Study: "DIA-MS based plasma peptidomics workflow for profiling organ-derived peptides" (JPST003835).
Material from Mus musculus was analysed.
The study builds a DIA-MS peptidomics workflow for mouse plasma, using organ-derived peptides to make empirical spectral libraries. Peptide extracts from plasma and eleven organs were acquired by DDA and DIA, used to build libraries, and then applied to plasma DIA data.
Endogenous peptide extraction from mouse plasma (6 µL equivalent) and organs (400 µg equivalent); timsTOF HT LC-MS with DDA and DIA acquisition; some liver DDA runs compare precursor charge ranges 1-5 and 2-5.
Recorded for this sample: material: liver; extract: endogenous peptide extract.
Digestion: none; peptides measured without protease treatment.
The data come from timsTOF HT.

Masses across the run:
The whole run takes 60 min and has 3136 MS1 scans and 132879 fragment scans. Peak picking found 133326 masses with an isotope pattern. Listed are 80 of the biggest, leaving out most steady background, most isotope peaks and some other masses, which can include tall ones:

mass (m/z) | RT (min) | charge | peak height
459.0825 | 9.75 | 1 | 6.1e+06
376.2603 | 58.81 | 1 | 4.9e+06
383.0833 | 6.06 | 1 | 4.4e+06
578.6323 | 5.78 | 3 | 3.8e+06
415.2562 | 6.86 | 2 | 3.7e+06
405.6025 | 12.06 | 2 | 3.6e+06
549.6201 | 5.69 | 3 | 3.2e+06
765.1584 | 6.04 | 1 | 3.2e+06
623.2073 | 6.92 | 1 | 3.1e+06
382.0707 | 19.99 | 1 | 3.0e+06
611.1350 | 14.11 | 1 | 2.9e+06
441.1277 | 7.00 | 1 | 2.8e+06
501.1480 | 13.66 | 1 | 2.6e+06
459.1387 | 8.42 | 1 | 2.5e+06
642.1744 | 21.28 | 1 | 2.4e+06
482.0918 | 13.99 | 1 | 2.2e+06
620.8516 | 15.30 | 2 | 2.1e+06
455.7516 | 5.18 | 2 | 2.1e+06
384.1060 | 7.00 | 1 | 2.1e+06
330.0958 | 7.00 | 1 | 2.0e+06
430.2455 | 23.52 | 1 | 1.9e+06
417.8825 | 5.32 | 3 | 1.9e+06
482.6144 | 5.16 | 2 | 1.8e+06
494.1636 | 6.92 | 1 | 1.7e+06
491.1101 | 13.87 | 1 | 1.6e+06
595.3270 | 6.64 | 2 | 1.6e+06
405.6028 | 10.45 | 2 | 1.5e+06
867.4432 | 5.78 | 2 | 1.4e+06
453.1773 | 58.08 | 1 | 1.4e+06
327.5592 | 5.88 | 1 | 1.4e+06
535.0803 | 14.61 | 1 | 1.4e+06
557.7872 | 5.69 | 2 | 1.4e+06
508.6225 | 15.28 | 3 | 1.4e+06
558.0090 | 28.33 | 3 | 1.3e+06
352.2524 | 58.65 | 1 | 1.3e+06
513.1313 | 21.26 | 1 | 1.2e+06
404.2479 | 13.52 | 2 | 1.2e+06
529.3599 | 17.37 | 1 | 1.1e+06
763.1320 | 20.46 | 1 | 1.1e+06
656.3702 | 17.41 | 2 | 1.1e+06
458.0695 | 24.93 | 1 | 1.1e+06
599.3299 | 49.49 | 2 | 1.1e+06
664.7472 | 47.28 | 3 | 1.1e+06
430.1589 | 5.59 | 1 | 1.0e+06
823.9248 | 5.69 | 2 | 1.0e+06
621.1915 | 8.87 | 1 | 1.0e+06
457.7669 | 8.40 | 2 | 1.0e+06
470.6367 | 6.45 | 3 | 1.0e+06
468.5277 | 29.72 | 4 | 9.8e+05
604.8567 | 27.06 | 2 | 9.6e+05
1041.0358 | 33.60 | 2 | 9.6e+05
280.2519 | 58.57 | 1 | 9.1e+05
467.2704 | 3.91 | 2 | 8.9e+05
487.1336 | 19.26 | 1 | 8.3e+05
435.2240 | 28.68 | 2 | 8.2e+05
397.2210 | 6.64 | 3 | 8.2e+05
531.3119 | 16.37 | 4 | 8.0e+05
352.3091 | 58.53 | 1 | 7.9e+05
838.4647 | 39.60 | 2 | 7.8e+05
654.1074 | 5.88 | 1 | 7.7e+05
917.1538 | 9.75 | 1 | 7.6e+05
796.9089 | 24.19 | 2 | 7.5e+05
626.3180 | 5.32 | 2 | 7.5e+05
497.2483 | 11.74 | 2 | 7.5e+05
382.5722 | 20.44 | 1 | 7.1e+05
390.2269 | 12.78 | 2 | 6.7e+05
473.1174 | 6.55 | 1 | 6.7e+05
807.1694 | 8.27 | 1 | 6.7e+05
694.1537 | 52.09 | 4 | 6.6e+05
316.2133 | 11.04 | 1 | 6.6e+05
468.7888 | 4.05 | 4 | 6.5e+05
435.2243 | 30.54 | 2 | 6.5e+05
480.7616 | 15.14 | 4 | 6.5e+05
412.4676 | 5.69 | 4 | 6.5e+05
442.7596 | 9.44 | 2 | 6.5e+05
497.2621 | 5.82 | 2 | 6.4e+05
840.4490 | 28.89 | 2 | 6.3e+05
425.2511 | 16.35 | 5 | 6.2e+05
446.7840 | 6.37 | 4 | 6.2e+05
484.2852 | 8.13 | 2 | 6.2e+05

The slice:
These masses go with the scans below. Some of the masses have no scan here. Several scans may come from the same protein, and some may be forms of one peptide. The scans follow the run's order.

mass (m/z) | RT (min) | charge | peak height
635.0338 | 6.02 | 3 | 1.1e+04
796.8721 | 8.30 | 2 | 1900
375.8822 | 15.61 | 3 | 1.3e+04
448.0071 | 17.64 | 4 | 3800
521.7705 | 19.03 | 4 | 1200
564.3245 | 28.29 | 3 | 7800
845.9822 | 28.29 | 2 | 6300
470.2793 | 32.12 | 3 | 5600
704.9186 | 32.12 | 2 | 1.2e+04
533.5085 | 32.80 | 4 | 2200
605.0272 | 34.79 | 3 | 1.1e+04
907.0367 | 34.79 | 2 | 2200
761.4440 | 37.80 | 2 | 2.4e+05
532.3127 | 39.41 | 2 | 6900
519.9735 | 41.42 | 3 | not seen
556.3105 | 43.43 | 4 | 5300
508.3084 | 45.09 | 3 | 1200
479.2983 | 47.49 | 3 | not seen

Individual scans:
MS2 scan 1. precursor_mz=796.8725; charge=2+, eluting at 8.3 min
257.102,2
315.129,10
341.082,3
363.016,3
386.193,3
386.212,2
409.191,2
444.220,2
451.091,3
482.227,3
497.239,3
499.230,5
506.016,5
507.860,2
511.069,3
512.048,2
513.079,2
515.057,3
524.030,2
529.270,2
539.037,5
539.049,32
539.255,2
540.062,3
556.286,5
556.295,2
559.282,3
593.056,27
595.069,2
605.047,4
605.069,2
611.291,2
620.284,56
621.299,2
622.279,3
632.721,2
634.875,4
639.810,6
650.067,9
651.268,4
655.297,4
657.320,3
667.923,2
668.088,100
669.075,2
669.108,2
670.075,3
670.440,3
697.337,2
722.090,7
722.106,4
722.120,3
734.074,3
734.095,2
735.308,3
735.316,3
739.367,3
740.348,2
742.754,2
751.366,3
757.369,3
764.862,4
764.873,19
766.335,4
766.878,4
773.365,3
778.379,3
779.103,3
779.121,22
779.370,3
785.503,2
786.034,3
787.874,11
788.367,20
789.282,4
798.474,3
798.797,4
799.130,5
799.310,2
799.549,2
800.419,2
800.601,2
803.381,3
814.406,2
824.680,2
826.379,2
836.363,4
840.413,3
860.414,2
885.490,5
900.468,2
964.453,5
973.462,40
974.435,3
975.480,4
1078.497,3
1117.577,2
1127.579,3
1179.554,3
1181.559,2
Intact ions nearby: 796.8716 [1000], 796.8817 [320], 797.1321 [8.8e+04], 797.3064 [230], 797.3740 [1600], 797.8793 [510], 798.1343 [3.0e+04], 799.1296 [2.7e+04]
Putative peptide: [Acetyl]-ASNVTNKTDPRSM[Oxidation]N, confident, 99%
Explained peaks: 620.284 is y5 | 735.308 is y6 | 836.363 is y7 | 964.453 is y8 | 1078.497 is y9 | 1179.554 is y10 | 639.810 is y11++ | 740.348 is y13++ | 315.129 is b3 | 973.462 is b9 | 657.320 is b12++ | 556.286 is y5-CH4SO | 497.239 is b5-H2O | 739.367 is b7-H2O | 840.413 is b8-H2O | 764.873 is precursor-CH4SO++ | 787.874 is precursor-H2O++ | 788.367 is precursor-NH3++

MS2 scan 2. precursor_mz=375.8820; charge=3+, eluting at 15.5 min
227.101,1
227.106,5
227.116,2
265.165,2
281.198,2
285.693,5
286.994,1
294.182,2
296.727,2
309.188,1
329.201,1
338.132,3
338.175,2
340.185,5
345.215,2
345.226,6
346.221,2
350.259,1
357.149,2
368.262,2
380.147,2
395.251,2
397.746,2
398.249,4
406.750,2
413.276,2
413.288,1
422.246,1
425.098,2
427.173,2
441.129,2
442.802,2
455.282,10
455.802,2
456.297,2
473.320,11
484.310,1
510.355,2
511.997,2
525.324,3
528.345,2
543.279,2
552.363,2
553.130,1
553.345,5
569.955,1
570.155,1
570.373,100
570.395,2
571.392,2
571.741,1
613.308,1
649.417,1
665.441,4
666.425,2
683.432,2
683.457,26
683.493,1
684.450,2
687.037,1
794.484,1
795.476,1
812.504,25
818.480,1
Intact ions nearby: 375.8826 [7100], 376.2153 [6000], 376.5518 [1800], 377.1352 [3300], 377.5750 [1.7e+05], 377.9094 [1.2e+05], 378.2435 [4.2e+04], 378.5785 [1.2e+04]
Putative peptide: SEPEIPKGIR, confident, 99%
Explained peaks: 345.226 is y3 | 473.320 is y4 | 570.373 is y5 | 285.693 is y5++ | 683.457 is y6 | 812.504 is y7 | 406.750 is y7++ | 455.282 is y8++ | 456.297 is y4-NH3 | 553.345 is y5-NH3 | 666.425 is y6-NH3 | 794.484 is y7-H2O | 795.476 is y7-NH3 | 397.746 is y7-H2O++ | 227.101 is int(EP) | 340.185 is int(PEI)

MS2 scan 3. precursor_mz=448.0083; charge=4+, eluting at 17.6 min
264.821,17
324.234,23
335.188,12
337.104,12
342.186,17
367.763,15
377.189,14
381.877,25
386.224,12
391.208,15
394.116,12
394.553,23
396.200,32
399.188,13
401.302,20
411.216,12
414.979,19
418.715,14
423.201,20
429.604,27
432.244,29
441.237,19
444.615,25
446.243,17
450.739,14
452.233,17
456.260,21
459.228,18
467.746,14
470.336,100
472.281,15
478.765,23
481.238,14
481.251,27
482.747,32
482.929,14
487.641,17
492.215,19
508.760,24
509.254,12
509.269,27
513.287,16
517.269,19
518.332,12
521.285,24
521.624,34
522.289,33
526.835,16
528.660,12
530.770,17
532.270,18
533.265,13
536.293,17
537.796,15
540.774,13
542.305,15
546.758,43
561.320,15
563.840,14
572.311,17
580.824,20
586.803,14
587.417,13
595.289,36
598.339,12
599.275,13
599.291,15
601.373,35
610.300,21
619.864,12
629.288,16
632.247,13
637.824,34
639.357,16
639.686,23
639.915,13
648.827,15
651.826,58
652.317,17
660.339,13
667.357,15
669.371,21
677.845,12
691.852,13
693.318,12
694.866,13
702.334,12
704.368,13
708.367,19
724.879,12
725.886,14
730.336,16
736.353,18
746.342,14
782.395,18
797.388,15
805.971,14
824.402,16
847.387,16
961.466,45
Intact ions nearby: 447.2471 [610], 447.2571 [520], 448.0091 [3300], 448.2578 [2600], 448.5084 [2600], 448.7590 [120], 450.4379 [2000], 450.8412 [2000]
Putative peptide: KVPQHKDFAHMPLLK, probable, 90%
Explained peaks: 470.336 is y4 | 601.373 is y5 | 478.765 is y8++ | 536.293 is y9++ | 446.243 is y11+++ | 521.285 is y13+++ | 660.339 is b11++ | 651.826 is b11-NH3++ | 521.624 is y13+++ iso1

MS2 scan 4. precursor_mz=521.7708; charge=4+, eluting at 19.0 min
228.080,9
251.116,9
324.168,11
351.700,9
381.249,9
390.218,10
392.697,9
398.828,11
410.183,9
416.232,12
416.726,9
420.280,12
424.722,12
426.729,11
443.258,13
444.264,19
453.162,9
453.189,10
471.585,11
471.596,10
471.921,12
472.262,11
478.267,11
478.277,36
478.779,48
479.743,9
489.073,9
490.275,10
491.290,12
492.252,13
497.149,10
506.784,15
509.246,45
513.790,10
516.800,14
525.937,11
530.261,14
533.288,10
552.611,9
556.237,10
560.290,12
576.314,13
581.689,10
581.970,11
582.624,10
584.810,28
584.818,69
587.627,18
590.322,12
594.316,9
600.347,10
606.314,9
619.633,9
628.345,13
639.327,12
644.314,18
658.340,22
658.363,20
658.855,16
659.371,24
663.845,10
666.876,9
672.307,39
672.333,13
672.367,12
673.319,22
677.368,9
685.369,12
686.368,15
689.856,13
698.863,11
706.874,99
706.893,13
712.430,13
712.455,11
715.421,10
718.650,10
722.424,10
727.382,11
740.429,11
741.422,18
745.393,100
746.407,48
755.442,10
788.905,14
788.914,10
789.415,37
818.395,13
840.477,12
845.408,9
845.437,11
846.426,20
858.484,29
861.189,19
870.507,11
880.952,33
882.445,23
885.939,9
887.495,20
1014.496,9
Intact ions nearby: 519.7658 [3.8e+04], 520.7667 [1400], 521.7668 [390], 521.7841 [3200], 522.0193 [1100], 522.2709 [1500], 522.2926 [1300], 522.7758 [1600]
Putative peptide: SHVANYPFHERPPTYLR, probable, 90%
Explained peaks: 746.407 is y6 | 584.818 is y9++ | 390.218 is y9+++ | 658.340 is y10++ | 706.874 is y11++ | 471.585 is y11+++ | 525.937 is y12+++ | 845.437 is y13++ | 880.952 is y14++ | 587.627 is y14+++ | 324.168 is b3 | 509.246 is b5 | 672.307 is b6 | 443.258 is y7-NH3++ | 644.314 is a6 | 471.921 is y11+++ iso1

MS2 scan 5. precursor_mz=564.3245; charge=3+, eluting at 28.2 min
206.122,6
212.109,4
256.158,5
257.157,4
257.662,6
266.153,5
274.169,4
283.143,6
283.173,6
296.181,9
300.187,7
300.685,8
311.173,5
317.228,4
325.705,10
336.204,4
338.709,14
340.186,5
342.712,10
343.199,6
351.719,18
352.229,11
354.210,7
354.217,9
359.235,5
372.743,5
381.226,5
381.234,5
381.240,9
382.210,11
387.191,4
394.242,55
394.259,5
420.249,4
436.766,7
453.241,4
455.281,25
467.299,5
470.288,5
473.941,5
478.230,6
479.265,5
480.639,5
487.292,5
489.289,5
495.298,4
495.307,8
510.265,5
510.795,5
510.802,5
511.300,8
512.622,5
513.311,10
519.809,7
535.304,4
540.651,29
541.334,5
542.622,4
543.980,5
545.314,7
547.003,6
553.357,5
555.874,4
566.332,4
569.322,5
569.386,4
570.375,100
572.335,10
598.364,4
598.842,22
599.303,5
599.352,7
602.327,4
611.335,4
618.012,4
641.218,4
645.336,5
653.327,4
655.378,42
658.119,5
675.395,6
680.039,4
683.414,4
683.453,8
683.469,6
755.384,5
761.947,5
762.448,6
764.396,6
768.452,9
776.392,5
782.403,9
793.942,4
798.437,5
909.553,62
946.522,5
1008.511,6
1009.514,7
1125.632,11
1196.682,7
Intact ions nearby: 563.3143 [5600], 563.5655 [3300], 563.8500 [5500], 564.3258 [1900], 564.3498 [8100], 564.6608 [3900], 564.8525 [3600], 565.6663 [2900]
Relative to scan 2, the neutral mass is about 565.33 Da heavier. Recurring here: scan 2's y5, y6 and y8++.
Putative peptide: APNVLASEPEIPKGIR, confident, 99%
Explained peaks: 570.375 is y5 | 683.453 is y6 | 909.553 is y8 | 455.281 is y8++ | 519.809 is y9++ | 1125.632 is y10 | 1196.682 is y11 | 598.842 is y11++ | 655.378 is y12++ | 761.947 is y14++ | 283.143 is b3 | 382.210 is b4 | 495.298 is b5 | 566.332 is b6 | 782.403 is b8 | 1008.511 is b10 | 553.357 is y5-NH3 | 510.795 is y9-H2O++ | 511.300 is y9-NH3++ | 764.396 is b8-H2O | 354.217 is a4 | 467.299 is a5 | 311.173 is int(PNV) | 340.186 is int(PEI) | 762.448 is y14++ iso1 | 1009.514 is b10 iso1

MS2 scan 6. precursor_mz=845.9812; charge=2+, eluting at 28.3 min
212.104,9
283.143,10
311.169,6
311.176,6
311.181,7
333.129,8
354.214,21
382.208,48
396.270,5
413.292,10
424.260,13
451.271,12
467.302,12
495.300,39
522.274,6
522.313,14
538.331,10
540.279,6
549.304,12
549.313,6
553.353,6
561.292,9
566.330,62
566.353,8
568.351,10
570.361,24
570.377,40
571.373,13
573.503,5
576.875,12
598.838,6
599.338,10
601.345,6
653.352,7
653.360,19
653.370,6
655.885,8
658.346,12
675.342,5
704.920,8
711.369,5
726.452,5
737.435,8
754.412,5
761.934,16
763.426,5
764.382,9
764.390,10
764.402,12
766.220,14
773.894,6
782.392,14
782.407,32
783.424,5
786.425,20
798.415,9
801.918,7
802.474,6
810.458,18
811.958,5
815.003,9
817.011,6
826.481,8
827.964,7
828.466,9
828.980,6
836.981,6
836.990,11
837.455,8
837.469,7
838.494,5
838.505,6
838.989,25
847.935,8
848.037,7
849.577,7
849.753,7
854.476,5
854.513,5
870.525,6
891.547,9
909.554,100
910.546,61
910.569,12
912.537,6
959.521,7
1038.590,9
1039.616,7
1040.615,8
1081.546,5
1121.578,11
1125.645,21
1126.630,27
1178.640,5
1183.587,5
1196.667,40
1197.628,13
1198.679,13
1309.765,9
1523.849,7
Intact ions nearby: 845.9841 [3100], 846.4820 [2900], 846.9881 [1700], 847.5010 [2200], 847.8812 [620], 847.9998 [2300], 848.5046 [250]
The same neutral mass as scan 5, at another charge and at about the same time. The peaks in common include that scan's b6, b8, y5, y8, y10, y11, y11++ and y14++.
Putative peptide: APNVLASEPEIPKGIR, confident, 99%
Explained peaks: 570.377 is y5 | 909.554 is y8 | 1038.590 is y9 | 1125.645 is y10 | 1196.667 is y11 | 598.838 is y11++ | 1309.765 is y12 | 704.920 is y13++ | 761.934 is y14++ | 810.458 is y15++ | 283.143 is b3 | 382.208 is b4 | 495.300 is b5 | 566.330 is b6 | 653.360 is b7 | 782.407 is b8 | 1121.578 is b11 | 553.353 is y5-NH3 | 891.547 is y8-H2O | 1178.640 is y11-H2O | 549.304 is b6-NH3 | 764.390 is b8-H2O | 354.214 is a4 | 467.302 is a5 | 754.412 is a8 | 836.981 is precursor-H2O++ | 837.469 is precursor-NH3++ | 212.104 is int(PN) | 424.260 is int(PNVL)

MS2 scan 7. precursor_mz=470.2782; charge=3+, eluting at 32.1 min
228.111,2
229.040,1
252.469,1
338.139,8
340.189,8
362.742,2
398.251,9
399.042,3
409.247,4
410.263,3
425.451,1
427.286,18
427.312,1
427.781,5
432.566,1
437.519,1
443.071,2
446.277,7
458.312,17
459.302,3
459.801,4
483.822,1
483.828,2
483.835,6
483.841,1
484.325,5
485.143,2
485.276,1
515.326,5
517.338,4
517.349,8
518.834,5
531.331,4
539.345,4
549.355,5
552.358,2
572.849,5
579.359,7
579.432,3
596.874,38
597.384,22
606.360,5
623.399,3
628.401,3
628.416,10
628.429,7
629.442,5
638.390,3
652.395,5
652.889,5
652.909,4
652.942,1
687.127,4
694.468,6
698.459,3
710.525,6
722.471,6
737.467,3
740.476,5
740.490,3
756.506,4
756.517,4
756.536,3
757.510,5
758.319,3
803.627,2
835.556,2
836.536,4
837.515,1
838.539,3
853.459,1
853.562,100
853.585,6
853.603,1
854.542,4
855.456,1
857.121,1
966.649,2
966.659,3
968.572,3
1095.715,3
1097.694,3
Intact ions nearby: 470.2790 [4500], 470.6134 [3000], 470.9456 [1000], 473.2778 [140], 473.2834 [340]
Compared with scan 2, the neutral mass is about 283.19 Da heavier. Shifted by that mass, divided by the ion's charge: that scan's y3 to 628.416 (y6 here), y4 to 756.506 (y7 here), y5 to 853.562 (y8 here), y5++ to 427.286 (y8++ here), y6 to 966.649 (y9 here).
Putative peptide: SEPEIPKGIRAVL, confident, 99%
Explained peaks: 458.312 is y4 | 628.416 is y6 | 756.506 is y7 | 853.562 is y8 | 427.286 is y8++ | 966.649 is y9 | 483.828 is y9++ | 596.874 is y11++ | 398.251 is y11+++ | 836.536 is y8-NH3 | 539.345 is y10-H2O++ | 652.395 is y12-H2O++ | 652.889 is y12-NH3++ | 340.189 is int(PEI) | 623.399 is int(PKGIRA)

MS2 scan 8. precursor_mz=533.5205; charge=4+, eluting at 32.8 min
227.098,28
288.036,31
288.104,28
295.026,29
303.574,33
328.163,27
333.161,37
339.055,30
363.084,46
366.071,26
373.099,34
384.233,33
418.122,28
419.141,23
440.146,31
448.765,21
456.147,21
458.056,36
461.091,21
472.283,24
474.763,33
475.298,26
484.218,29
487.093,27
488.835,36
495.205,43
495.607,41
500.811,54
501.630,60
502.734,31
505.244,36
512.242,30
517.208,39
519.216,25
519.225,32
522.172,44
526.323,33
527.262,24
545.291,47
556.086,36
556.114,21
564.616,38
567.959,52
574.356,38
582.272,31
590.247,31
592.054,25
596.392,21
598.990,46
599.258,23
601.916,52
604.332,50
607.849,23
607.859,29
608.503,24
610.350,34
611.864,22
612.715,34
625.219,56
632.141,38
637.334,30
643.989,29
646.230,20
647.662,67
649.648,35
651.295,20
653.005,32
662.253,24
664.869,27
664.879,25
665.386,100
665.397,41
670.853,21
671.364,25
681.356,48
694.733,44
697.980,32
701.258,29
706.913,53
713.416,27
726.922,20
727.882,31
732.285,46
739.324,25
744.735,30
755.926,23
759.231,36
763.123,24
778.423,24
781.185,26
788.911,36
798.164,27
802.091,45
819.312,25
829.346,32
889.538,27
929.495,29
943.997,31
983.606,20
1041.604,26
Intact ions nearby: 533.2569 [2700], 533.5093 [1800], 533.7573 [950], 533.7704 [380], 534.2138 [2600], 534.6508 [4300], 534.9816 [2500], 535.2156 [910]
Putative peptide: unassigned

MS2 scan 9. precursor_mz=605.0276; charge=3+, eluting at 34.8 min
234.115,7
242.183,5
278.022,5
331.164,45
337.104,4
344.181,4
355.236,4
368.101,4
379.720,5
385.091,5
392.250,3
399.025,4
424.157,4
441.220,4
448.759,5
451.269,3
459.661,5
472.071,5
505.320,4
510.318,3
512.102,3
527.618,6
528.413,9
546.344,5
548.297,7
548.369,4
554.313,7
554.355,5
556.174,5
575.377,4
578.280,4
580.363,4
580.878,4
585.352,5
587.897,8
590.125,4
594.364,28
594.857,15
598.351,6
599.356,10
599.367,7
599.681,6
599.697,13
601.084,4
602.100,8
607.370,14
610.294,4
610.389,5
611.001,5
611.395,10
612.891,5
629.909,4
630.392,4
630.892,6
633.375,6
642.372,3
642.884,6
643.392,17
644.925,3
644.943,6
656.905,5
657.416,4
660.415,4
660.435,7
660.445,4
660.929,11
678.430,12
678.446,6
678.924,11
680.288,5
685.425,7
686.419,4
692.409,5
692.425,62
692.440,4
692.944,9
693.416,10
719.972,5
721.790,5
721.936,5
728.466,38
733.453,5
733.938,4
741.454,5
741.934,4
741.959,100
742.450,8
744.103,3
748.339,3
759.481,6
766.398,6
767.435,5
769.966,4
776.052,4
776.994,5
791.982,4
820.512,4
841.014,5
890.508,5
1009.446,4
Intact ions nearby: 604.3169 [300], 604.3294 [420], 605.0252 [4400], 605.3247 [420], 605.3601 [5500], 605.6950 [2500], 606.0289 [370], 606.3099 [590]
Putative peptide: AVIKETLRLYPVVPTN, probable, 90%
Explained peaks: 331.164 is y3 | 642.372 is b6 | 594.364 is b10++ | 642.884 is b11++ | 692.425 is b12++ | 741.959 is b13++ | 841.014 is b15++ | 585.352 is b10-H2O++ | 733.453 is b13-NH3++ | 599.356 is precursor-NH3+++ | 344.181 is int(ETL) | 546.344 is int(LRLY)

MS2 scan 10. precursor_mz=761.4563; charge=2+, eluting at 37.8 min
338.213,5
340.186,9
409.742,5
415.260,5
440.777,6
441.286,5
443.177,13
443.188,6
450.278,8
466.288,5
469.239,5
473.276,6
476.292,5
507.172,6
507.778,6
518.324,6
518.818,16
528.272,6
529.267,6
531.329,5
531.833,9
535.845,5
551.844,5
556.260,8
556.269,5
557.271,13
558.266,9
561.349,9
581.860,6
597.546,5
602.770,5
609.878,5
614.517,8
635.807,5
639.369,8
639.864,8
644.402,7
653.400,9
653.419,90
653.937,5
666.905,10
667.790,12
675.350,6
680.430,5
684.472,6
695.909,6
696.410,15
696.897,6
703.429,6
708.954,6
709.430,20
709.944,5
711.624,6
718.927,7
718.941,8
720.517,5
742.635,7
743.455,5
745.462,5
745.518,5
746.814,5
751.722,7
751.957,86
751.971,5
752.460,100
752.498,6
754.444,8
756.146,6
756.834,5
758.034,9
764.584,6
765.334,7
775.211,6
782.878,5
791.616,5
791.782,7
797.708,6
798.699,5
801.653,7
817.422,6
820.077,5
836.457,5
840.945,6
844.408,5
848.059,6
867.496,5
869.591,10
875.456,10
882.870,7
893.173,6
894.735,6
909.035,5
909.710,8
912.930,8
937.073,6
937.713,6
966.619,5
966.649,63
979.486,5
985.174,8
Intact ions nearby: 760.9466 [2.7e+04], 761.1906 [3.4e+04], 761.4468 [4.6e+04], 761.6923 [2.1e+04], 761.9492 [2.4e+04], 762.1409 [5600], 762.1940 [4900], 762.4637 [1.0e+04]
Relative to scan 7, the neutral mass is about 113.09 Da heavier. Shifted by that mass, divided by the ion's charge: scan 7's y7 to 869.591 (y8 here), y8 to 966.649 (y9 here), y11++ to 653.419 (y12++ here).
Putative peptide: SEPEIPKGIRAVLL, confident, 99%
Explained peaks: 684.472 is y6 | 869.591 is y8 | 966.649 is y9 | 653.419 is y12++ | 443.177 is b4 | 556.260 is b5 | 639.369 is b12++ | 695.909 is b13++ | 644.402 is y12-H2O++ | 709.430 is y13-NH3++ | 752.460 is precursor-H2O++ | 340.186 is int(PEI)

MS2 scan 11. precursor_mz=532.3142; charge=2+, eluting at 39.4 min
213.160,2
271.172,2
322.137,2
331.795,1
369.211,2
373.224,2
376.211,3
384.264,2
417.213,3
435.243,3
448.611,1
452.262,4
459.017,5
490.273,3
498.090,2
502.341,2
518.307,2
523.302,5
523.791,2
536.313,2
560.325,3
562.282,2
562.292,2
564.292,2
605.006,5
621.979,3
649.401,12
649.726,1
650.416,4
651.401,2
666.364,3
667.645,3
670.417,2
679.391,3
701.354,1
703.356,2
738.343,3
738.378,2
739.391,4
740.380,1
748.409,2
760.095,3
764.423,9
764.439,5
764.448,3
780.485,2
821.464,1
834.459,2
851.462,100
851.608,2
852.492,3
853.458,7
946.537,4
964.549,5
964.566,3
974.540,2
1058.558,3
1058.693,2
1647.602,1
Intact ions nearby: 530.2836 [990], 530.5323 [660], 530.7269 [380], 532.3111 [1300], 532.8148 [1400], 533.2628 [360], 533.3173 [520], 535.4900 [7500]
Putative peptide: VISDFITRL, confident, 99%
Explained peaks: 502.341 is y4 | 649.401 is y5 | 764.423 is y6 | 851.462 is y7 | 964.549 is y8 | 213.160 is b2 | 562.292 is b5 | 271.172 is y2-NH3 | 946.537 is y8-H2O | 523.302 is precursor-H2O++ | 523.791 is precursor-NH3++ | 518.307 is int(FITR)

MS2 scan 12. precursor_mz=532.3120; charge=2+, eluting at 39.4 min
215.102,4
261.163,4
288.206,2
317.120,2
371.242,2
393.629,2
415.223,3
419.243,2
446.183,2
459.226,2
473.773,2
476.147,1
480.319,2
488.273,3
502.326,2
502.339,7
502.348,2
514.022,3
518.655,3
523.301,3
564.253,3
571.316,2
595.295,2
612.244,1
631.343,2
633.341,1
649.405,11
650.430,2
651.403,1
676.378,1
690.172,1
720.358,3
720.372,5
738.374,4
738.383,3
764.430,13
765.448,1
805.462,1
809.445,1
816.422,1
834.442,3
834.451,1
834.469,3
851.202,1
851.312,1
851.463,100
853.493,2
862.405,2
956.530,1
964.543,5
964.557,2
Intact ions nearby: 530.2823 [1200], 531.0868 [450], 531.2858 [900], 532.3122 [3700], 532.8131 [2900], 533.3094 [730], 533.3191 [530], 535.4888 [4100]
The same precursor as scan 11 and at about the same time. Shared peaks include that scan's y4, y5, y6, y7 and y8.
Putative peptide: VISDFITRL, confident, 99%
Explained peaks: 288.206 is y2 | 502.339 is y4 | 649.405 is y5 | 764.430 is y6 | 851.463 is y7 | 964.543 is y8 | 415.223 is b4 | 371.242 is y3-H2O | 834.442 is y7-NH3 | 473.773 is y8-H2O++ | 523.301 is precursor-H2O++ | 261.163 is int(FI)

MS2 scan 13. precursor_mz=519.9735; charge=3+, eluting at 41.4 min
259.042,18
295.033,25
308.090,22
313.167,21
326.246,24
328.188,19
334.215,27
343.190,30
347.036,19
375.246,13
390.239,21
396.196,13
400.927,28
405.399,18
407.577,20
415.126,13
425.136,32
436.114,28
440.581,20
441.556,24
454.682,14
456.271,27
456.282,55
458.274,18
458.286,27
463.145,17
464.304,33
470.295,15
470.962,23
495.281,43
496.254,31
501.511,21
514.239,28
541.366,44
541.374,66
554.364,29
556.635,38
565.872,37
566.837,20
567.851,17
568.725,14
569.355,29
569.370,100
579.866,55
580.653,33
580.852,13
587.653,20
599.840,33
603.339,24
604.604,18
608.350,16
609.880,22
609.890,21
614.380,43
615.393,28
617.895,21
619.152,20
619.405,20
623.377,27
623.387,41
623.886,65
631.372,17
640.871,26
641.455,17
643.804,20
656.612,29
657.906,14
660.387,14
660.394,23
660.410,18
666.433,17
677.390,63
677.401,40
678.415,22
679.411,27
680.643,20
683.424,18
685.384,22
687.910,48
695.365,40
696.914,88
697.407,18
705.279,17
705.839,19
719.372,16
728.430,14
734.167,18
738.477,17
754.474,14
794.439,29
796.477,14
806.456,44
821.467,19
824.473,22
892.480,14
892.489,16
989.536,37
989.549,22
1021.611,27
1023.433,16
Putative peptide: KDVIIPAKPPVSFF, confident, 99%
Explained peaks: 821.467 is y7 | 892.489 is y8 | 989.549 is y9 | 495.281 is y9++ | 608.350 is y11++ | 657.906 is y12++ | 456.282 is b4 | 569.370 is b5 | 579.866 is b11++ | 623.387 is b12++ | 696.914 is b13++ | 599.840 is y11-NH3++ | 614.380 is b12-H2O++ | 687.910 is b13-H2O++ | 541.374 is a5 | 326.246 is int(VII) | 328.188 is int(DVI)

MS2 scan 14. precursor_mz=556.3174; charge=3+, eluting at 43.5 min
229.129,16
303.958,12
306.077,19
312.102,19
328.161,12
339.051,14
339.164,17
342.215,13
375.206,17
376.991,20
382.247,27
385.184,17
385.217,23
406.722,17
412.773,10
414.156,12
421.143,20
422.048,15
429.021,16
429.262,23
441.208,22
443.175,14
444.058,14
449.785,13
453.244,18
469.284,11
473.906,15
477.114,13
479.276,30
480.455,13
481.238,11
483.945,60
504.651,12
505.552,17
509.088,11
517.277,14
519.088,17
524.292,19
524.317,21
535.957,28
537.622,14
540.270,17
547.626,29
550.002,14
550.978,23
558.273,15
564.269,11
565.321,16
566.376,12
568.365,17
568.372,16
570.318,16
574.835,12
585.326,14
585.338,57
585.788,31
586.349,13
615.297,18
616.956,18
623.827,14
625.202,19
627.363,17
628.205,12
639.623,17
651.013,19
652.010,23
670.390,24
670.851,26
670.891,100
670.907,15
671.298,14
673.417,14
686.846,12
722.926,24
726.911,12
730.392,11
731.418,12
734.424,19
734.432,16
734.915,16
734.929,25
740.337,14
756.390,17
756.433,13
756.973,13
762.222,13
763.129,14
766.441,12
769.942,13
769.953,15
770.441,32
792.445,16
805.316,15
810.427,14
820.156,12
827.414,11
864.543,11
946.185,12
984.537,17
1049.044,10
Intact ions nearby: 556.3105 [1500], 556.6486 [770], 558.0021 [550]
Putative peptide: GAAQGIGKAFAEALLLH, probable, 90%
Explained peaks: 382.247 is y3 | 566.376 is y5 | 766.441 is y7 | 984.537 is y9 | 585.338 is y11++ | 670.390 is y13++ | 734.424 is y14++ | 769.942 is y15++ | 328.161 is b4 | 385.184 is b5 | 756.433 is b16++ | 481.238 is b6-NH3 | 734.929 is y14++ iso1

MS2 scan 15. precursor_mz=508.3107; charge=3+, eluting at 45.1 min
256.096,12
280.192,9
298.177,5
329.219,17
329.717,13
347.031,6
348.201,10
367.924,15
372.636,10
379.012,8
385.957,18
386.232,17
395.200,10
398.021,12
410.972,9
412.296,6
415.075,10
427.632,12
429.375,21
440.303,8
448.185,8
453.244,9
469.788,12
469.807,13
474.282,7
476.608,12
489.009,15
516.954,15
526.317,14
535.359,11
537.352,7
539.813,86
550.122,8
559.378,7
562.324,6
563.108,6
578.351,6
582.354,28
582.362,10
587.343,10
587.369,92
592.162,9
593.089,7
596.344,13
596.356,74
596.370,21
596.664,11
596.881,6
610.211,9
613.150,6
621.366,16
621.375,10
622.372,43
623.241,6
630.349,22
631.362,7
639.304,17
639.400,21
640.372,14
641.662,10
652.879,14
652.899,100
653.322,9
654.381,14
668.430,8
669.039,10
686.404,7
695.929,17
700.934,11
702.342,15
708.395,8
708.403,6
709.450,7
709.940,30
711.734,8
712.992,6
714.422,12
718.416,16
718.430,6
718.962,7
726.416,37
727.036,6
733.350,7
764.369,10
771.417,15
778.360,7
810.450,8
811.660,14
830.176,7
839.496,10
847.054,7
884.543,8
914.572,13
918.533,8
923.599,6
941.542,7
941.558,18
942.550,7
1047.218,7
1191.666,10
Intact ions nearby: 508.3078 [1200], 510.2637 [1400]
Putative peptide: AVRLFPLSGHLLLS, confident, 99%
Explained peaks: 582.362 is y5 | 726.416 is y7 | 839.496 is y8 | 440.303 is b4 | 587.369 is b5 | 884.543 is b8 | 941.558 is b9 | 539.813 is b10++ | 596.356 is b11++ | 652.899 is b12++ | 709.450 is b13++ | 621.375 is y6-H2O | 708.403 is y7-H2O | 918.533 is y9-H2O | 587.343 is b11-H2O++ | 700.934 is b13-NH3++ | 559.378 is a5 | 298.177 is int(PLS)

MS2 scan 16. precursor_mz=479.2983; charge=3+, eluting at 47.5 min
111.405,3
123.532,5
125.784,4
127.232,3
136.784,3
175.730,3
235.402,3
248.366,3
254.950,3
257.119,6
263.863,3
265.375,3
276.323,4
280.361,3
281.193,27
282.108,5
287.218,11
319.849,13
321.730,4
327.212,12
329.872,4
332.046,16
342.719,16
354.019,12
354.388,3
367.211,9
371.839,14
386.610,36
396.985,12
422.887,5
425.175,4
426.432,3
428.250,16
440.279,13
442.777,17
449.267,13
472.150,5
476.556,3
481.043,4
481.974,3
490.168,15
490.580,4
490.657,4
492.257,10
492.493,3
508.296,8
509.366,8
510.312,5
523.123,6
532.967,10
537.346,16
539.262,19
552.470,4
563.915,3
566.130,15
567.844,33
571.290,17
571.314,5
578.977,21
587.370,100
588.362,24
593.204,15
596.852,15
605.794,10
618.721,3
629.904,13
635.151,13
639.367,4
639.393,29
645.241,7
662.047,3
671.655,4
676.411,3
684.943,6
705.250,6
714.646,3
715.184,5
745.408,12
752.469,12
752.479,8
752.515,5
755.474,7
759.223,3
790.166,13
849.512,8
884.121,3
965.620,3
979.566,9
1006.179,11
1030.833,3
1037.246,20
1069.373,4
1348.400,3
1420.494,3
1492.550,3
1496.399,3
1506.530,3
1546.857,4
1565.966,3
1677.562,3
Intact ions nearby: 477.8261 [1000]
Relative to scan 15, this peptide measures about 87.04 Da lighter. Recurring here: that scan's b5. Moved by the same mass: scan 15's y7 to 639.393 (y6 here), y8 to 752.469 (y7 here).
Putative peptide: AVRLFPLSGHLLL, probable, 90%
Explained peaks: 639.393 is y6 | 752.469 is y7 | 849.512 is y8 | 327.212 is b3 | 587.370 is b5 | 342.719 is b6++ | 442.777 is b8++ | 492.257 is int(PLSGH)

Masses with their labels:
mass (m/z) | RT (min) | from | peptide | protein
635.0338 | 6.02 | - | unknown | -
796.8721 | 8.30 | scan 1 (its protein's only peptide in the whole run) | [Acetyl]-ASNVTNKTDPRSM[Oxidation]N | Hnrnpc (rests on one peptide)
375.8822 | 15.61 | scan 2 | SEPEIPKGIR | Ak2
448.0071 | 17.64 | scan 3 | KVPQHKDFAHMPLLK | Cyp27a1
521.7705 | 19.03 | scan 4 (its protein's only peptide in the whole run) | SHVANYPFHERPPTYLR | Lmf2 (rests on one peptide)
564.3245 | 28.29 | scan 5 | APNVLASEPEIPKGIR | Ak2
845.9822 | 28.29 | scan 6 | APNVLASEPEIPKGIR | Ak2
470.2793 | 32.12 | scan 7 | SEPEIPKGIRAVL | Ak2
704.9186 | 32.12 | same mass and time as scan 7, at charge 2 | SEPEIPKGIRAVL | Ak2
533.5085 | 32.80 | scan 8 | unknown | -
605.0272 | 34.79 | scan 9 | AVIKETLRLYPVVPTN | Cyp27a1
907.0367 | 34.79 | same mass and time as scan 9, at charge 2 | AVIKETLRLYPVVPTN | Cyp27a1
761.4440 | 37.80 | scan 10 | SEPEIPKGIRAVLL | Ak2
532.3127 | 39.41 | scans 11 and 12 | VISDFITRL | Cyp27a1
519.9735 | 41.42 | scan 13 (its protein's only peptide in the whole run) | KDVIIPAKPPVSFF | Txndc11 (rests on one peptide)
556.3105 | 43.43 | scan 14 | GAAQGIGKAFAEALLLH | Hpgd
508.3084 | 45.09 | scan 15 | AVRLFPLSGHLLLS | Cdc40
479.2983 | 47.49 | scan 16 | AVRLFPLSGHLLL | Cdc40

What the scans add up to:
- Scans 2, 5, 6, 7 and 10: 4 peptides of Adenylate kinase 2, mitochondrial (Ak2, Q9WTP6). These scans cover residues 2-21 of its 239 residues.
- Scans 3, 9, 11 and 12: 3 peptides of Sterol 26-hydroxylase, mitochondrial (Cyp27a1, Q9DBG1). These scans cover residues 183-191 and 375-405 of its 533 residues.
- Scans 15 and 16: 2 peptides of Pre-mRNA-processing factor 17 (Cdc40, Q9DC48). These scans cover residues 293-306 of its 579 residues.